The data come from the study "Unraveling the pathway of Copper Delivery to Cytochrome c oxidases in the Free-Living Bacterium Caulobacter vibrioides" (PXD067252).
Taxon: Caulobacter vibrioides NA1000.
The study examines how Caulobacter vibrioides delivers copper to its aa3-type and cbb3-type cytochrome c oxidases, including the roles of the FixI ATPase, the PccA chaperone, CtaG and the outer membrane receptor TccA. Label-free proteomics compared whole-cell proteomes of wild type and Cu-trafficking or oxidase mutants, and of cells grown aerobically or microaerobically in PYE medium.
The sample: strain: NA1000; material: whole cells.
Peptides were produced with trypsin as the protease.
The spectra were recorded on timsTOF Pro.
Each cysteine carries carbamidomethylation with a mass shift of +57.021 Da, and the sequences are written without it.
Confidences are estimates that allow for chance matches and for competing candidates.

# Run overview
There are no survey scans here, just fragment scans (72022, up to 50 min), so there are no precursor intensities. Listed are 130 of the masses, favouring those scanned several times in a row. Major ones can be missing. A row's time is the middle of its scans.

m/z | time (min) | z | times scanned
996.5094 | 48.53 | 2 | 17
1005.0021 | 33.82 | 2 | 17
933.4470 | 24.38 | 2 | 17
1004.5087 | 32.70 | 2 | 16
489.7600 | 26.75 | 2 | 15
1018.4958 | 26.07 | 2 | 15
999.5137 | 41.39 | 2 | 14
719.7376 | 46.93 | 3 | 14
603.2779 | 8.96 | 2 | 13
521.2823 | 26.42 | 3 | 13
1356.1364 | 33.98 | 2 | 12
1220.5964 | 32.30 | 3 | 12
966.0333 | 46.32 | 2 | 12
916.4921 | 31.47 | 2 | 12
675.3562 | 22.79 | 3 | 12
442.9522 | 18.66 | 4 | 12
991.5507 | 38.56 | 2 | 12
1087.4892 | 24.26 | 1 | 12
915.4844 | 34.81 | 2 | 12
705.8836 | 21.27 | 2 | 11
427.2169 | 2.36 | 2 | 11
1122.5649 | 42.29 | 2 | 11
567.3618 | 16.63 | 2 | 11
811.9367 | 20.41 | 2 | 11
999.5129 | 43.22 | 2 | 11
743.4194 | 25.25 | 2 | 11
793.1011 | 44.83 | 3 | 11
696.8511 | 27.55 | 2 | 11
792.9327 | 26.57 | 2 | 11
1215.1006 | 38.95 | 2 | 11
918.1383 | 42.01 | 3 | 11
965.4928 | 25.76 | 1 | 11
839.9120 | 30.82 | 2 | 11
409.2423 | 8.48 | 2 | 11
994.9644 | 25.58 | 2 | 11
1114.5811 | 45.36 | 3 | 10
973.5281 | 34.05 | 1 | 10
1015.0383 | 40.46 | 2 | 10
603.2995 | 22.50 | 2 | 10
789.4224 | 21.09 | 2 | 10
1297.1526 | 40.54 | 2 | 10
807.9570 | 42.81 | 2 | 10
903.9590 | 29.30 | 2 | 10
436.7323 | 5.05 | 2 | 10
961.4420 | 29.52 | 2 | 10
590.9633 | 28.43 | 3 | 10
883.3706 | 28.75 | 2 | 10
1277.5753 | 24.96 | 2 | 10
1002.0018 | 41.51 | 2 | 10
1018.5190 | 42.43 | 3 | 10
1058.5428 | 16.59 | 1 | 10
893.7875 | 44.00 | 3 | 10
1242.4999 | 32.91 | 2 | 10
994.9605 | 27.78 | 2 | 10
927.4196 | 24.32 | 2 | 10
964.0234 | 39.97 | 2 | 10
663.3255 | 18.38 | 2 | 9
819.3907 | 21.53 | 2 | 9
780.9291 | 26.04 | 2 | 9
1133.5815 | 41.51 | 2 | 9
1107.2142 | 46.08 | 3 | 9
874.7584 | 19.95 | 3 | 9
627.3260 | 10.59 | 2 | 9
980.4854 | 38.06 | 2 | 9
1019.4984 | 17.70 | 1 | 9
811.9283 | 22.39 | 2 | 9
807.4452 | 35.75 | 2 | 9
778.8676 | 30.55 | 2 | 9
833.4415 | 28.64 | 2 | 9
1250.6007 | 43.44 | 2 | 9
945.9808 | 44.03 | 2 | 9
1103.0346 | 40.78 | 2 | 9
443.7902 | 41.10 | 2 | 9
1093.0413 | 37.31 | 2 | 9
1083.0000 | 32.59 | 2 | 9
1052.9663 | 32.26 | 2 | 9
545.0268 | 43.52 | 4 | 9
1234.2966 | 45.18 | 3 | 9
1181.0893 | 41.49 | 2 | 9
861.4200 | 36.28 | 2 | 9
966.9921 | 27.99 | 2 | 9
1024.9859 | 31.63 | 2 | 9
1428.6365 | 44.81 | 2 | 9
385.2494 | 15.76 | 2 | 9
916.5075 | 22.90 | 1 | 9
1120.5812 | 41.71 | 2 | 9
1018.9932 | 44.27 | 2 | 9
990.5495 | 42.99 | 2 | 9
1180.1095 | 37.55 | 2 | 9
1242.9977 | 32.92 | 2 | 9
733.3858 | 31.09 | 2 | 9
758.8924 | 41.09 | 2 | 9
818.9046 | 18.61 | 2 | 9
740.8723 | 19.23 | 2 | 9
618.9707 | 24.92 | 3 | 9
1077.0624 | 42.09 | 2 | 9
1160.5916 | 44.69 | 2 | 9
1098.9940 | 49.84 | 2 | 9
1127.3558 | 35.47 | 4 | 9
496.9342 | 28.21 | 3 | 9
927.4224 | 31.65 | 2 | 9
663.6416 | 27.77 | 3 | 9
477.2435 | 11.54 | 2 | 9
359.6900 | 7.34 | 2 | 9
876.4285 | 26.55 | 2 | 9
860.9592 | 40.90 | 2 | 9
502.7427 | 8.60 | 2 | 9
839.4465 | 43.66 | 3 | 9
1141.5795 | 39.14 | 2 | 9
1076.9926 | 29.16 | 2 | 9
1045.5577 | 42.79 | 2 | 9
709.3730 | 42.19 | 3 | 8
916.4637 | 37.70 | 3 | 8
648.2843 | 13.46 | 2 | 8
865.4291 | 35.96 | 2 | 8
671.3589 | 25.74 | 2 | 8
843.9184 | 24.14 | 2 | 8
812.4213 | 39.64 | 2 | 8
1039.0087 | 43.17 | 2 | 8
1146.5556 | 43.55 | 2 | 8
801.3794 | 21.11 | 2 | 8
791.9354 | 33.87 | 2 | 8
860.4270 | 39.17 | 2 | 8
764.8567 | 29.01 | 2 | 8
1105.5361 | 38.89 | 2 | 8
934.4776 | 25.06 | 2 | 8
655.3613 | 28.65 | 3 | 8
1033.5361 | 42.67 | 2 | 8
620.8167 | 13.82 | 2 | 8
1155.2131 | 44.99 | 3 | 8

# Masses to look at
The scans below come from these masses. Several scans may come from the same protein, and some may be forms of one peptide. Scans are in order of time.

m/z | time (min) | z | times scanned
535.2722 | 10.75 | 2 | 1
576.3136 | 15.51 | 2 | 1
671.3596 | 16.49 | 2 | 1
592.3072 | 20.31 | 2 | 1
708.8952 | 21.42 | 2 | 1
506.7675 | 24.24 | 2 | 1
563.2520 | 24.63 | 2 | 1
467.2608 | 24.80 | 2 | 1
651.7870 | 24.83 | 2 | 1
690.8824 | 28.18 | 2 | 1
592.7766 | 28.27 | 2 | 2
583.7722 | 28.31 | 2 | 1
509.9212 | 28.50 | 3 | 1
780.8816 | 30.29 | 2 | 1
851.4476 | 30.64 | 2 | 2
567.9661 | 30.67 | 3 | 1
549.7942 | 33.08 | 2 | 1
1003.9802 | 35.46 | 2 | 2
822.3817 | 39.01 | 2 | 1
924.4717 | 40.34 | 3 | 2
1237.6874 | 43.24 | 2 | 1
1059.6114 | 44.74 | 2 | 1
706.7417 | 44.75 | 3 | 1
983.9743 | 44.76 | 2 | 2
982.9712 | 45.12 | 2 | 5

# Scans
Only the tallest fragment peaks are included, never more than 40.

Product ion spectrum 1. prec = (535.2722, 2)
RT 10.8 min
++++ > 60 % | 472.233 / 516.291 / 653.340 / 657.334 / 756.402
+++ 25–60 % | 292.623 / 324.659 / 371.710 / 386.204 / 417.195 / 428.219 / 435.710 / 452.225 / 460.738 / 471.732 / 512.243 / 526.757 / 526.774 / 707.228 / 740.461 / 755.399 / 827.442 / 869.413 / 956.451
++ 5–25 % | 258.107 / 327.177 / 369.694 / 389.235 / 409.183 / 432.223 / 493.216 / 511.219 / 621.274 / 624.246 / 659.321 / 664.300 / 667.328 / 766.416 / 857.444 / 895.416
Possible peptides:
1) LSDTHQAAAR, probability 0.98
Ions assigned: 516.291 [y5] | 653.340 [y6] | 327.177 [y6++] | 869.413 [y8] | 956.451 [y9] | 417.195 [b4] | 895.416 [b9] | 664.300 [b6-H2O] | 526.757 [prec-NH3++]

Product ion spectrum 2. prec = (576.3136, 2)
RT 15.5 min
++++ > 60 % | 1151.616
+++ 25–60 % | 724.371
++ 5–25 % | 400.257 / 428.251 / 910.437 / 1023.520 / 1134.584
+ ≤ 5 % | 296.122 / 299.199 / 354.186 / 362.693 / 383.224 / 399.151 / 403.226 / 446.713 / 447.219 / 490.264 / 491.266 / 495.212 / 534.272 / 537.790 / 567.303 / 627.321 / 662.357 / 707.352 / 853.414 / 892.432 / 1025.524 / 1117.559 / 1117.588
Possible peptides:
1) KLGEPHSIDR, probability 0.99
Ions assigned: 403.226 [y3] | 490.264 [y4] | 627.321 [y5] | 724.371 [y6] | 362.693 [y6++] | 853.414 [y7] | 910.437 [y8] | 1023.520 [y9] | 428.251 [b4] | 662.357 [b6] | 707.352 [y6-NH3] | 892.432 [y8-H2O] | 446.713 [y8-H2O++] | 400.257 [a4] | 567.303 [prec-H2O++] | 1151.616 [prec] | 447.219 [y8-H2O++ M+1]

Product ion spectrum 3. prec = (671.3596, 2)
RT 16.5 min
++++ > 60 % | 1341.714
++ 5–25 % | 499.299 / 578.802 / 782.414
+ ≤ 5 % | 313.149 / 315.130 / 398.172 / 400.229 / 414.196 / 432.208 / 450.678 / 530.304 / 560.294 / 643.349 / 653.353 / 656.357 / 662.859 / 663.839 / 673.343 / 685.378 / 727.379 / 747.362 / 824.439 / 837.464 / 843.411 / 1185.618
Possible peptides:
1) GVSSTKPADVPAGR, probability 0.90
Ions assigned: 400.229 [y4] | 499.299 [y5] | 782.414 [y8] | 1185.618 [y12] | 432.208 [b5] | 560.294 [b6] | 843.411 [b9] | 313.149 [b4-H2O] | 414.196 [b5-H2O] | 1341.714 [prec]

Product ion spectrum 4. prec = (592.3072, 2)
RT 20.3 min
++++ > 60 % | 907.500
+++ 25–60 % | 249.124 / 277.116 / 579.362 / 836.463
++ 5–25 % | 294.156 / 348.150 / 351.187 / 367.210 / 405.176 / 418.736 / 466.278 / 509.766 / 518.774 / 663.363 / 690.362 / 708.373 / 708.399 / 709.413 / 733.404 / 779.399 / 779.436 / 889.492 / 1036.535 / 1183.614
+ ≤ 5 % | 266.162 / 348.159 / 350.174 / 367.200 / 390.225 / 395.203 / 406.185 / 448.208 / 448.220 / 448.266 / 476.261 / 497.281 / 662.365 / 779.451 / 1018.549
Possible peptides: unidentified

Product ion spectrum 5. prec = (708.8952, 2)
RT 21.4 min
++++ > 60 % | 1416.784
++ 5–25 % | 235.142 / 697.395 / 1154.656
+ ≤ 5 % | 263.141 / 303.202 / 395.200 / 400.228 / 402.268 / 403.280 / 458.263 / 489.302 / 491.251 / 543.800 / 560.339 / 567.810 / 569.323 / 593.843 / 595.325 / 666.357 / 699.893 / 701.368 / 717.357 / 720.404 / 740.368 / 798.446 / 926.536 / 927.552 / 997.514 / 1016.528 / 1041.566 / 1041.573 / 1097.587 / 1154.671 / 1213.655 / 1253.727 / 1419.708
Possible peptides:
1) YVLDKTHASVVGK, probability 0.99
Ions assigned: 303.202 [y3] | 402.268 [y4] | 489.302 [y5] | 560.339 [y6] | 697.395 [y7] | 798.446 [y8] | 926.536 [y9] | 1041.566 [y10] | 1154.656 [y11] | 1253.727 [y12] | 263.141 [b2] | 491.251 [b4] | 720.404 [b6] | 1213.655 [b11] | 569.323 [y11-NH3++] | 997.514 [b9-H2O] | 235.142 [a2] | 699.893 [prec-H2O++] | 1416.784 [prec] | 395.200 [internal HASV] | 458.263 [internal LDKT]

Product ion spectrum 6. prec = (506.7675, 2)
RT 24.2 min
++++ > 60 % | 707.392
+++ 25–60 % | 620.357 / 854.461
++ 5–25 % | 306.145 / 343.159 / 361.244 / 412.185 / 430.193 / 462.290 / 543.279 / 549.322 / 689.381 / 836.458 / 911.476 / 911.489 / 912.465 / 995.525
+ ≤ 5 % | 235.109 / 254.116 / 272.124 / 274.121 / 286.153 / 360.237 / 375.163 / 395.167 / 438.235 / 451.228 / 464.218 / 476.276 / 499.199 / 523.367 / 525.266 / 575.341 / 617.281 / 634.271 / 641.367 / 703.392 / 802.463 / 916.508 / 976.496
Possible peptides:
1) TGFSASTTIK, probability 0.99
Ions assigned: 361.244 [y3] | 462.290 [y4] | 549.322 [y5] | 620.357 [y6] | 707.392 [y7] | 854.461 [y8] | 911.489 [y9] | 306.145 [b3] | 464.218 [b5] | 689.381 [y7-H2O] | 836.458 [y8-H2O] | 375.163 [b4-H2O] | 235.109 [internal FS]

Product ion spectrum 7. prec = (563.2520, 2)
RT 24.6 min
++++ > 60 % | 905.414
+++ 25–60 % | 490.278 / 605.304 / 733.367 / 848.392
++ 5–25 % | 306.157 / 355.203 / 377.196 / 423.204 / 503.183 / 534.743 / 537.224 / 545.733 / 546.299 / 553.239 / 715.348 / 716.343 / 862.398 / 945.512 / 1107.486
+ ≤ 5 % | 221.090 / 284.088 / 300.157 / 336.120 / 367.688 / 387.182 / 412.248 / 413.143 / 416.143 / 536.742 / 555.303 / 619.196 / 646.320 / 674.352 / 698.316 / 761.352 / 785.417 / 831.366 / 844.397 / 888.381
Possible peptides:
1) GYGDQDLAMR, probability 0.99
Ions assigned: 306.157 [y2] | 377.196 [y3] | 490.278 [y4] | 605.304 [y5] | 733.367 [y6] | 848.392 [y7] | 905.414 [y8] | 534.743 [y9++] | 221.090 [b2] | 715.348 [y6-H2O] | 716.343 [y6-NH3] | 831.366 [y7-NH3] | 888.381 [y8-NH3] | 503.183 [b5-H2O] | 619.196 [b6-NH3] | 300.157 [internal DLA] | 336.120 [internal YGD] | 416.143 [internal GDQD]

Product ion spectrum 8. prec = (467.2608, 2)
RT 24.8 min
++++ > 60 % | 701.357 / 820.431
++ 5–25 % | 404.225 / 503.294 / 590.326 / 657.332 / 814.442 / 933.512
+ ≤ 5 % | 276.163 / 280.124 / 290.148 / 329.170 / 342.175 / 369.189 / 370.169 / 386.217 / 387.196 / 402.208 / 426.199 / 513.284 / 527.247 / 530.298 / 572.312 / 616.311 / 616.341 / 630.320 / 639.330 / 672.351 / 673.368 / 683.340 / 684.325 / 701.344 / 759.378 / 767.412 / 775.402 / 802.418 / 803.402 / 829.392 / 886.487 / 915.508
Possible peptides:
1) LFT(-h2o)SVQTR, probability 0.85
Ions assigned: 276.163 [y2] | 404.225 [y3] | 503.294 [y4] | 590.326 [y5] | 673.368 [y6] | 820.431 [y7] | 530.298 [b5] | 386.217 [y3-H2O] | 387.196 [y3-NH3] | 572.312 [y5-H2O] | 802.418 [y7-H2O] | 803.402 [y7-NH3] | 402.208 [y7-NH3++] | 933.512 [prec]

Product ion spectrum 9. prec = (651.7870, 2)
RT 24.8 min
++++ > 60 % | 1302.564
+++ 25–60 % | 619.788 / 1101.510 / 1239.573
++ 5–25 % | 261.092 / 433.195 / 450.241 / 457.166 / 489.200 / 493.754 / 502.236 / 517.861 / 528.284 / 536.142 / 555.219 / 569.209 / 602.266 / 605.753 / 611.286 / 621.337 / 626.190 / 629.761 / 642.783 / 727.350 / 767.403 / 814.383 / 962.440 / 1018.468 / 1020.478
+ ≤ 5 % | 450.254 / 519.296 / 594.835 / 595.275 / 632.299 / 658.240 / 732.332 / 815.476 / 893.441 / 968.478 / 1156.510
Possible peptides:
1) HM(ox)GFSNYQFR, probability 0.90
Ions assigned: 450.241 [y3] | 727.350 [y5] | 814.383 [y6] | 1018.468 [y8] | 489.200 [b4] | 1101.510 [y9-CH4SO] | 619.788 [prec-CH4SO++] | 642.783 [prec-H2O++] | 1302.564 [prec]

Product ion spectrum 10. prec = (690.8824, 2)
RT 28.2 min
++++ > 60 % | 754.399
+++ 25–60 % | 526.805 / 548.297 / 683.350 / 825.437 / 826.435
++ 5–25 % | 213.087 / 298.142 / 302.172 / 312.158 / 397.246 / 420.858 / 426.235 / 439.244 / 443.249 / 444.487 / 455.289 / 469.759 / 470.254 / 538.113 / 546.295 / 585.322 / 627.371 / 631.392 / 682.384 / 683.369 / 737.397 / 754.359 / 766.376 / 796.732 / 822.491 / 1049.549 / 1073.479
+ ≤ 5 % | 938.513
Possible peptides:
1) ETVLIAAHGNSLR, probability 0.90
Ions assigned: 546.295 [y5] | 683.350 [y6] | 754.399 [y7] | 825.437 [y8] | 938.513 [y9] | 469.759 [y9++] | 443.249 [b4] | 627.371 [b6] | 213.087 [b2-H2O] | 312.158 [b3-H2O] | 302.172 [a3]

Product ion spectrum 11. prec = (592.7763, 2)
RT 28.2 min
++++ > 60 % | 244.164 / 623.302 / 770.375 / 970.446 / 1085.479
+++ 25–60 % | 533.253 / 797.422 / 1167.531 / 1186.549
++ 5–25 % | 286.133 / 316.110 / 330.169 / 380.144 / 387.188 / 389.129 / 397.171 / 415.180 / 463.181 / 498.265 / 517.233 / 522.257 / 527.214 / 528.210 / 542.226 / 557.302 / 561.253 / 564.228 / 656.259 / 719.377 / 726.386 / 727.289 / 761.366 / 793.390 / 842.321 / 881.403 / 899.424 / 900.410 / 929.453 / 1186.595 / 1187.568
Possible peptides:
1) VDAEFTYDPK, probability 0.99
Ions assigned: 244.164 [y2] | 522.257 [y4] | 623.302 [y5] | 770.375 [y6] | 899.424 [y7] | 970.446 [y8] | 1085.479 [y9] | 415.180 [b4] | 881.403 [y7-H2O] | 397.171 [b4-H2O] | 387.188 [a4] | 380.144 [internal TYD] | 463.181 [internal DAEF] | 527.214 [internal FTYD]

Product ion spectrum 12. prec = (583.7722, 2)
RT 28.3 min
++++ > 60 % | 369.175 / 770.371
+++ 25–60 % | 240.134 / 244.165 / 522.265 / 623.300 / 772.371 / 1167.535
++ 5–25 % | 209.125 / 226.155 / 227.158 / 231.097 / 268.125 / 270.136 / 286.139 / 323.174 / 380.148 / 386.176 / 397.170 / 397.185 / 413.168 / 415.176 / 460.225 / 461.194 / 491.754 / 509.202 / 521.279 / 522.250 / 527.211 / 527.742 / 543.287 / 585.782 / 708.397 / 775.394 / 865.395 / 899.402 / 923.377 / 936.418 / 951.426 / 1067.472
Against scan 11, this peptide measures about 18.01 Da lighter. Recurring here: that scan's y2, y4, y5 and y6. Moved by the same mass: that scan's b4 to 397.170, y9 to 1067.472.
Possible peptides:
1) VD(-h2o)AEFTYDPK, probability 0.60
2) VDAE(-h2o)FTYDPK, probability 0.25
Too few site-determining ions to place the modification firmly.
Ions assigned (first sequence): 244.165 [y2] | 522.250 [y4] | 623.300 [y5] | 770.371 [y6] | 899.402 [y7] | 1067.472 [y9] | 268.125 [b3] | 397.170 [b4] | 923.377 [b8] | 226.155 [y2-H2O] | 240.134 [a3] | 369.175 [a4] | 527.211 [internal FTYD]

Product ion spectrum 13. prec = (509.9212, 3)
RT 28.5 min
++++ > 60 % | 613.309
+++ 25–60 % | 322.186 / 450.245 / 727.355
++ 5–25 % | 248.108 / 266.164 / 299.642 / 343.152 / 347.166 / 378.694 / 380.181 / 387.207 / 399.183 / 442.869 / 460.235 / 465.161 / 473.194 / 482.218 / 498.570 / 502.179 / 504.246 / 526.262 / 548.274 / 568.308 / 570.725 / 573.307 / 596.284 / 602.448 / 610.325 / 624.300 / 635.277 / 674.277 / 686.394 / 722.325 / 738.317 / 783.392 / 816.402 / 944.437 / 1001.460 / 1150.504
Possible peptides:
1) IKHMGFSNYQFR, probability 0.90
Ions assigned: 322.186 [y2] | 450.245 [y3] | 613.309 [y4] | 727.355 [y5] | 596.284 [y4-NH3] | 399.183 [y6-NH3++] | 944.437 [y7-NH3] | 1001.460 [y8-NH3] | 635.277 [y10-NH3++] | 783.392 [b7-H2O] | 504.246 [prec-NH3+++] | 473.194 [internal HMGF]

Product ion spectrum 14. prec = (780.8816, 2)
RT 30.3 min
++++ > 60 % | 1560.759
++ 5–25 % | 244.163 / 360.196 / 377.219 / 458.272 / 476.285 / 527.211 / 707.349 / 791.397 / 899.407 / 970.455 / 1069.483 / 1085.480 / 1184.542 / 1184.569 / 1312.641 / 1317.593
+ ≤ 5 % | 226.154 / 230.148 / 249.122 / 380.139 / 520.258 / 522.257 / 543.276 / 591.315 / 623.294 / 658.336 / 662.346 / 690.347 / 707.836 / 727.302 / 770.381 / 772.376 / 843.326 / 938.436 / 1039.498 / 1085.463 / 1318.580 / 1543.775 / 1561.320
Relative to scan 11, this peptide measures about 376.21 Da heavier. The peaks in common include that scan's y2, y4, y5, y6, y7, y8 and y9. Moved by the same mass: scan 11's b4 to 791.397 (b7 here).
Possible peptides:
1) FTKVDAEFTYDPK, probability 0.99
Ions assigned: 244.163 [y2] | 522.257 [y4] | 623.294 [y5] | 770.381 [y6] | 899.407 [y7] | 970.455 [y8] | 1085.480 [y9] | 1184.542 [y10] | 1312.641 [y11] | 707.349 [y12++] | 249.122 [b2] | 377.219 [b3] | 476.285 [b4] | 591.315 [b5] | 662.346 [b6] | 791.397 [b7] | 1039.498 [b9] | 520.258 [b9++] | 1317.593 [b11] | 707.836 [b12++] | 226.154 [y2-H2O] | 360.196 [b3-NH3] | 458.272 [b4-H2O] | 1184.569 [b10-H2O] | 772.376 [prec-NH3++] | 1560.759 [prec] | 230.148 [internal TK] | 527.211 [internal FTYD]

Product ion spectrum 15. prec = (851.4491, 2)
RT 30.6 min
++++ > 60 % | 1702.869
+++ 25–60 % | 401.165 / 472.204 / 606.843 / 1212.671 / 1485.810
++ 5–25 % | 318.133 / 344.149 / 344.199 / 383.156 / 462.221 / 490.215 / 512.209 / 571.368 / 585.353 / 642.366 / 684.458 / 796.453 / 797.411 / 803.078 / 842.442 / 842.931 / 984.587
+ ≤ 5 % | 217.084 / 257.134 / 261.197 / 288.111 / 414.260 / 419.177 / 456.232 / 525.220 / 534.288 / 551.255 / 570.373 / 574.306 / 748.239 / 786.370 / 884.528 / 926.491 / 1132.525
Possible peptides:
1) TDTTAPMTEALRPVAK, probability 0.90
Ions assigned: 570.373 [y5] | 984.587 [y9] | 1212.671 [y11] | 606.843 [y11++] | 642.366 [y12++] | 1485.810 [y14] | 217.084 [b2] | 318.133 [b3] | 419.177 [b4] | 490.215 [b5] | 1132.525 [b11] | 401.165 [b4-H2O] | 472.204 [b5-H2O] | 462.221 [a5] | 842.442 [prec-H2O++] | 842.931 [prec-NH3++]

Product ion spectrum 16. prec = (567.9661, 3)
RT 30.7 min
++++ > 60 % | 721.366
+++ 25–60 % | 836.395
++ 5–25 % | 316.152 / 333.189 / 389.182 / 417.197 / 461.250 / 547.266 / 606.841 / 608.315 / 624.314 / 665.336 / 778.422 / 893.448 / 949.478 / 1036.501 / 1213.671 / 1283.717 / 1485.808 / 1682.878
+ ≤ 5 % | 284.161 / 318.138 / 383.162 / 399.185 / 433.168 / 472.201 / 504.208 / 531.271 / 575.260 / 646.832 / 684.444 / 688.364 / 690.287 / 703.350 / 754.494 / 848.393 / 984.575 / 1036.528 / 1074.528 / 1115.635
Same neutral mass as scan 15, at another charge and at about the same time. Shared peaks include scan 15's y9, y11++ and y14.
Possible peptides:
1) TDTTAPMTEALRPVAK, probability 0.90
Ions assigned: 754.494 [y7] | 984.575 [y9] | 1115.635 [y10] | 606.841 [y11++] | 1283.717 [y12] | 1485.808 [y14] | 472.201 [b5-H2O]
Probably mixed in: GSVDLGGGFTAR (2+, m/z 568.79): 608.315 [y6] | 665.336 [y7] | 778.422 [y8] | 893.448 [y9]

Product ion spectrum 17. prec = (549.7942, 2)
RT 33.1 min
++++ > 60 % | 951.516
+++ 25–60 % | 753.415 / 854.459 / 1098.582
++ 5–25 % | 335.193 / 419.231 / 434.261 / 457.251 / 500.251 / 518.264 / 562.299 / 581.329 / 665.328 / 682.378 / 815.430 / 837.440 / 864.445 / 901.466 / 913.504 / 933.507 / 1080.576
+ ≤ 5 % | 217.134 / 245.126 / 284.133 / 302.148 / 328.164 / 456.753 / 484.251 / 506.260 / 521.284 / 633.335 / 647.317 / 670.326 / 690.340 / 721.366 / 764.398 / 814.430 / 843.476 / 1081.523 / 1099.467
Possible peptides:
1) FPTATFVSTK, probability 0.99
Ions assigned: 335.193 [y3] | 434.261 [y4] | 581.329 [y5] | 682.378 [y6] | 753.415 [y7] | 854.459 [y8] | 951.516 [y9] | 245.126 [b2] | 518.264 [b5] | 665.328 [b6] | 764.398 [b7] | 837.440 [y8-NH3] | 933.507 [y9-H2O] | 328.164 [b3-H2O] | 500.251 [b5-H2O] | 647.317 [b6-H2O] | 217.134 [a2] | 1098.582 [prec] | 419.231 [internal ATFV]

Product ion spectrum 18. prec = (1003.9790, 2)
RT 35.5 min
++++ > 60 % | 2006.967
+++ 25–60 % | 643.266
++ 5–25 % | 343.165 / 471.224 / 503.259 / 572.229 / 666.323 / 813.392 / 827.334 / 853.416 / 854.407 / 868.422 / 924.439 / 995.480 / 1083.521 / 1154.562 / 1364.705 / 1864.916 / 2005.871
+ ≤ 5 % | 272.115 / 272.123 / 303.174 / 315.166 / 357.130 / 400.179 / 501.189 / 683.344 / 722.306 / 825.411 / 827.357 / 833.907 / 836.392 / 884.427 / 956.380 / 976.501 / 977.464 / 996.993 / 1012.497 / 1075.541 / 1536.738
Possible peptides:
1) AAEAQGDPIAAQAFYAEGAR, probability 0.99
Ions assigned: 303.174 [y3] | 503.259 [y5] | 666.323 [y6] | 813.392 [y7] | 884.427 [y8] | 1012.497 [y9] | 1083.521 [y10] | 1154.562 [y11] | 1364.705 [y13] | 1536.738 [y15] | 868.422 [y17++] | 1864.916 [y18] | 272.123 [b3] | 343.165 [b4] | 471.224 [b5] | 643.266 [b7] | 853.416 [b9] | 924.439 [b10] | 995.480 [b11] | 722.306 [b8-H2O] | 836.392 [b9-NH3] | 977.464 [b11-H2O] | 315.166 [a4] | 825.411 [a9] | 2006.967 [prec]

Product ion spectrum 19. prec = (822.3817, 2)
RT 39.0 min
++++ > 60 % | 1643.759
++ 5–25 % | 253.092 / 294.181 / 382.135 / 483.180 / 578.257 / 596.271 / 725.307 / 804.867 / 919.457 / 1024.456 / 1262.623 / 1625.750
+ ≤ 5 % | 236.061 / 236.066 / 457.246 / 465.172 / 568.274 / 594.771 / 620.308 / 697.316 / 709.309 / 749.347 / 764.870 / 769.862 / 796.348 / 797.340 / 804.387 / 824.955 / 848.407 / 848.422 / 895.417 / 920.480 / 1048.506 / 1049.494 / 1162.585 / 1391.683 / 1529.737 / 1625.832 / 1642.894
Possible peptides:
1) DHETLEAVEYYFK, probability 0.99
Ions assigned: 294.181 [y2] | 457.246 [y3] | 620.308 [y4] | 749.347 [y5] | 848.422 [y6] | 919.457 [y7] | 1048.506 [y8] | 1262.623 [y10] | 1391.683 [y11] | 764.870 [y12++] | 253.092 [b2] | 382.135 [b3] | 483.180 [b4] | 596.271 [b5] | 725.307 [b6] | 796.348 [b7] | 895.417 [b8] | 1024.456 [b9] | 465.172 [b4-H2O] | 578.257 [b5-H2O] | 568.274 [a5] | 697.316 [a6] | 1643.759 [prec]

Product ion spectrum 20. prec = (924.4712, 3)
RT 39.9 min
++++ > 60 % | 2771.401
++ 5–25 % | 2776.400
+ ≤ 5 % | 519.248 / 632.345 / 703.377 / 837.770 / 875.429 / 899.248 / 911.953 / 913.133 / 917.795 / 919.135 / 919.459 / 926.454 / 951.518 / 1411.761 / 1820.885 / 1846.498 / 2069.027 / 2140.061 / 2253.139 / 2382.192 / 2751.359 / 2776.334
Possible peptides:
1) FNKELAGDGWLEANKFPTATFVSTK, probability 0.90
Ions assigned: 951.518 [y9] | 1411.761 [y13] | 2069.027 [y19] | 2140.061 [y20] | 2253.139 [y21] | 2382.192 [y22] | 519.248 [b4] | 632.345 [b5] | 703.377 [b6] | 875.429 [b8] | 1820.885 [b16] | 2771.401 [prec]

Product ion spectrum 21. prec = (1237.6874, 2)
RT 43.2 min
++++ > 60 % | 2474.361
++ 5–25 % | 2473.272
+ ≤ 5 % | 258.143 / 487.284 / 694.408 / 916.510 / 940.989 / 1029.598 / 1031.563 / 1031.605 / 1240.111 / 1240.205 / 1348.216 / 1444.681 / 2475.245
Possible peptides:
1) GVTKPIVLDVTFNGVGSGFVPGSVK, probability 0.60
Ions assigned: 487.284 [y5] | 258.143 [b3] | 2474.361 [prec]

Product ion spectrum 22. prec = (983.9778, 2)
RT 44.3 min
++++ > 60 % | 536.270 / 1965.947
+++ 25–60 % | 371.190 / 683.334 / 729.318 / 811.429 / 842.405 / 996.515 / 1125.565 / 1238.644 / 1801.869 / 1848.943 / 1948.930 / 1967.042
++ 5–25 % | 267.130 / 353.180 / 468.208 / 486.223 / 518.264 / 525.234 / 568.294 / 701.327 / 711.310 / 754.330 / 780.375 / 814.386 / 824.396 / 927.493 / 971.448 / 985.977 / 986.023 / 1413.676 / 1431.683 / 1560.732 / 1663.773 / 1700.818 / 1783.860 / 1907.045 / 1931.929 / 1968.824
Possible peptides:
1) ELAGDGWLEANKFPTATF, probability 0.99
Ions assigned: 267.130 [y2] | 536.270 [y5] | 683.334 [y6] | 811.429 [y7] | 996.515 [y9] | 1125.565 [y10] | 1238.644 [y11] | 371.190 [b4] | 486.223 [b5] | 729.318 [b7] | 842.405 [b8] | 971.448 [b9] | 1431.683 [b13] | 1700.818 [b16] | 1801.869 [b17] | 518.264 [y5-H2O] | 353.180 [b4-H2O] | 468.208 [b5-H2O] | 525.234 [b6-H2O] | 711.310 [b7-H2O] | 824.396 [b8-H2O] | 1413.676 [b13-H2O] | 1783.860 [b17-H2O] | 701.327 [a7]

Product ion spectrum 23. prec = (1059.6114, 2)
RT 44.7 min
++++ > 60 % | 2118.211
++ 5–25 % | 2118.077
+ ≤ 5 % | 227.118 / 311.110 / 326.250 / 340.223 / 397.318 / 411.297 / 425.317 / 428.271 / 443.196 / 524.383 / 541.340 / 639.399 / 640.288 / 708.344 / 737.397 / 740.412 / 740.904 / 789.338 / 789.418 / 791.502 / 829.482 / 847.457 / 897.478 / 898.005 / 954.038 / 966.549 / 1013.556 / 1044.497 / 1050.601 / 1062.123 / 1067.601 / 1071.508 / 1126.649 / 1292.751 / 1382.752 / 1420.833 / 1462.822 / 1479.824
Possible peptides:
1) LVIVVDPMLATGHSAIAAIAR, probability 0.90
Ions assigned: 966.549 [y10] | 1067.601 [y11] | 1382.752 [y14] | 1479.824 [y15] | 740.412 [y15++] | 847.457 [y17++] | 326.250 [b3] | 425.317 [b4] | 524.383 [b5] | 639.399 [b6] | 789.418 [y16-NH3++] | 397.318 [a4] | 1050.601 [prec-H2O++] | 2118.211 [prec]

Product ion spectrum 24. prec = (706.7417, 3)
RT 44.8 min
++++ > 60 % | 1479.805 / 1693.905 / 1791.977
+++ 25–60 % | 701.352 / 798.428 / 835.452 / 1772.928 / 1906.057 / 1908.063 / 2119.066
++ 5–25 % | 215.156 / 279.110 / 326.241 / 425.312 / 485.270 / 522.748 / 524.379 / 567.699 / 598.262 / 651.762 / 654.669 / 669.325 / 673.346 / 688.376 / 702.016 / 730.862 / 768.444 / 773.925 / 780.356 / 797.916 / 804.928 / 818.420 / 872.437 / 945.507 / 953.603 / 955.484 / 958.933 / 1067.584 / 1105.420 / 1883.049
The same neutral mass as scan 23, at another charge and at about the same time. Shared peaks include that scan's b3, b4, b5, y11 and y15.
Possible peptides:
1) LVIVVDPMLATGHSAIAAIAR, probability 0.90
Ions assigned: 1067.584 [y11] | 1479.805 [y15] | 797.916 [y16++] | 1693.905 [y17] | 1906.057 [y19] | 326.241 [b3] | 425.312 [b4] | 524.379 [b5]

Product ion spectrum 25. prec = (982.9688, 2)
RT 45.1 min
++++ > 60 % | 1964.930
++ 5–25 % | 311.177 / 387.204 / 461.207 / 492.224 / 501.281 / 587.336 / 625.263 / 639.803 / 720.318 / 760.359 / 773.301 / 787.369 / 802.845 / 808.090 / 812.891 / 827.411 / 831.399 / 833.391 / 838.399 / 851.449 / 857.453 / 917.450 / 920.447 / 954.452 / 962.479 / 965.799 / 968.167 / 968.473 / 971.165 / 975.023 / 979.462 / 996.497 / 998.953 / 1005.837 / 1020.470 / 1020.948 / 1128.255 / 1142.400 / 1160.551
Possible peptides:
1) FTGWVDVDLTAEGEAQAR, probability 0.60
Ions assigned: 760.359 [y7] | 831.399 [y8] | 1160.551 [y11] | 492.224 [b4] | 787.369 [b7-H2O] | 1964.930 [prec]

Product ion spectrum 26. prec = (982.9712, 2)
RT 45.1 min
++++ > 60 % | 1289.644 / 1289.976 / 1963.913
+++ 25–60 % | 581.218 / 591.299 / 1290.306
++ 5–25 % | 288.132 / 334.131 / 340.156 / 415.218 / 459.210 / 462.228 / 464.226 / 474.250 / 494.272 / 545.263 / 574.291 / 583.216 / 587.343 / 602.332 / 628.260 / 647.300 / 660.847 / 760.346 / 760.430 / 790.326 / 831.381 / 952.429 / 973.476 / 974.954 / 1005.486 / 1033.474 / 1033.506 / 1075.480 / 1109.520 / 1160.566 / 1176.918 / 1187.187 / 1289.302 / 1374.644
Possible peptides:
1) FTGWVDVDLTAEGEAQAR, probability 0.90
Ions assigned: 574.291 [y5] | 760.346 [y7] | 831.381 [y8] | 1160.566 [y11] | 1374.644 [y13] | 591.299 [b5] | 1033.506 [b9] | 288.132 [b3-H2O]

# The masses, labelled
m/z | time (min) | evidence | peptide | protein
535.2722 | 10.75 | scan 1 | LSDTHQAAAR | sdpA
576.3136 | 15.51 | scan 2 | KLGEPHSIDR | sdpA
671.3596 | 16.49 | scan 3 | GVSSTKPADVPAGR | YceI-family periplasmic protein (A0A0H3CBR8)
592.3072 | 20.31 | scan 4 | unknown | -
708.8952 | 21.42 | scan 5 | YVLDKTHASVVGK | YceI-family periplasmic protein (A0A0H3CBR8)
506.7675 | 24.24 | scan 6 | TGFSASTTIK | YceI-family periplasmic protein (A0A0H3CBR8)
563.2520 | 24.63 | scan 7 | GYGDQDLAMR | sdpA
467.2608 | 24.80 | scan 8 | LFT(-h2o)SVQTR | gpmA
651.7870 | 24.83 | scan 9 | HM(ox)GFSNYQFR | YceI-family periplasmic protein (A0A0H3CBR8)
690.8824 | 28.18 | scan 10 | ETVLIAAHGNSLR | gpmA
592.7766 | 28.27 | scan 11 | VDAEFTYDPK | YceI-family periplasmic protein (A0A0H3CBR8)
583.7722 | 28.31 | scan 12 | VD(-h2o)AEFTYDPK (site uncertain) | YceI-family periplasmic protein (A0A0H3CBR8)
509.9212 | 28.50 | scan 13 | IKHMGFSNYQFR | YceI-family periplasmic protein (A0A0H3CBR8)
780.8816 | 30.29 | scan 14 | FTKVDAEFTYDPK | YceI-family periplasmic protein (A0A0H3CBR8)
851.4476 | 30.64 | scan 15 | TDTTAPMTEALRPVAK | Conserved hypothetical membrane protein (A0A0H3C6I9)
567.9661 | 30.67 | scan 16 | TDTTAPMTEALRPVAK | Conserved hypothetical membrane protein (A0A0H3C6I9)
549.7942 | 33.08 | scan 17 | FPTATFVSTK | YceI-family periplasmic protein (A0A0H3CBR8)
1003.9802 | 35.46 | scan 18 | AAEAQGDPIAAQAFYAEGAR | sdpA
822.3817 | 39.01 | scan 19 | DHETLEAVEYYFK | upp
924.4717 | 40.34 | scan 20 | FNKELAGDGWLEANKFPTATFVSTK | YceI-family periplasmic protein (A0A0H3CBR8)
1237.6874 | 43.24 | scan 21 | GVTKPIVLDVTFNGVGSGFVPGSVK (uncertain) | YceI-family periplasmic protein (A0A0H3CBR8), if the peptide is right
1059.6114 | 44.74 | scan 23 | LVIVVDPMLATGHSAIAAIAR | upp
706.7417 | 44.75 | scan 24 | LVIVVDPMLATGHSAIAAIAR | upp
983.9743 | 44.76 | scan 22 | ELAGDGWLEANKFPTATF | YceI-family periplasmic protein (A0A0H3CBR8)
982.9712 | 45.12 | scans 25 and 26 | FTGWVDVDLTAEGEAQAR | gpmA

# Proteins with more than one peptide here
- Scans 1, 2, 7 and 18: 4 peptides of Soluble lytic murein transglycosylase SdpA (sdpA, A0A0H3C7P1). These scans cover residues 229-238, 386-405, 487-496 and 569-578 of its 699 residues.
- Scans 3, 5, 6, 9, 11, 12, 13, 14, 17, 20 and 22: 10 peptides of YceI-family periplasmic protein (CCNA_03503, A0A0H3CBR8). These scans cover residues 30-81, 108-132 and 176-185 of its 213 residues. Scan 21 may belong here too.
- Scans 8, 10 and 26: 3 peptides of 2,3-bisphosphoglycerate-dependent phosphoglycerate mutase (gpmA, B8GYN6). These scans cover residues 20-37, 53-60 and 172-184 of its 237 residues. Scan 25 may belong here too.
- Scans 19, 23 and 24: 2 peptides of Uracil phosphoribosyltransferase (upp, B8GYP3). These scans cover residues 105-117 and 126-146 of its 209 residues.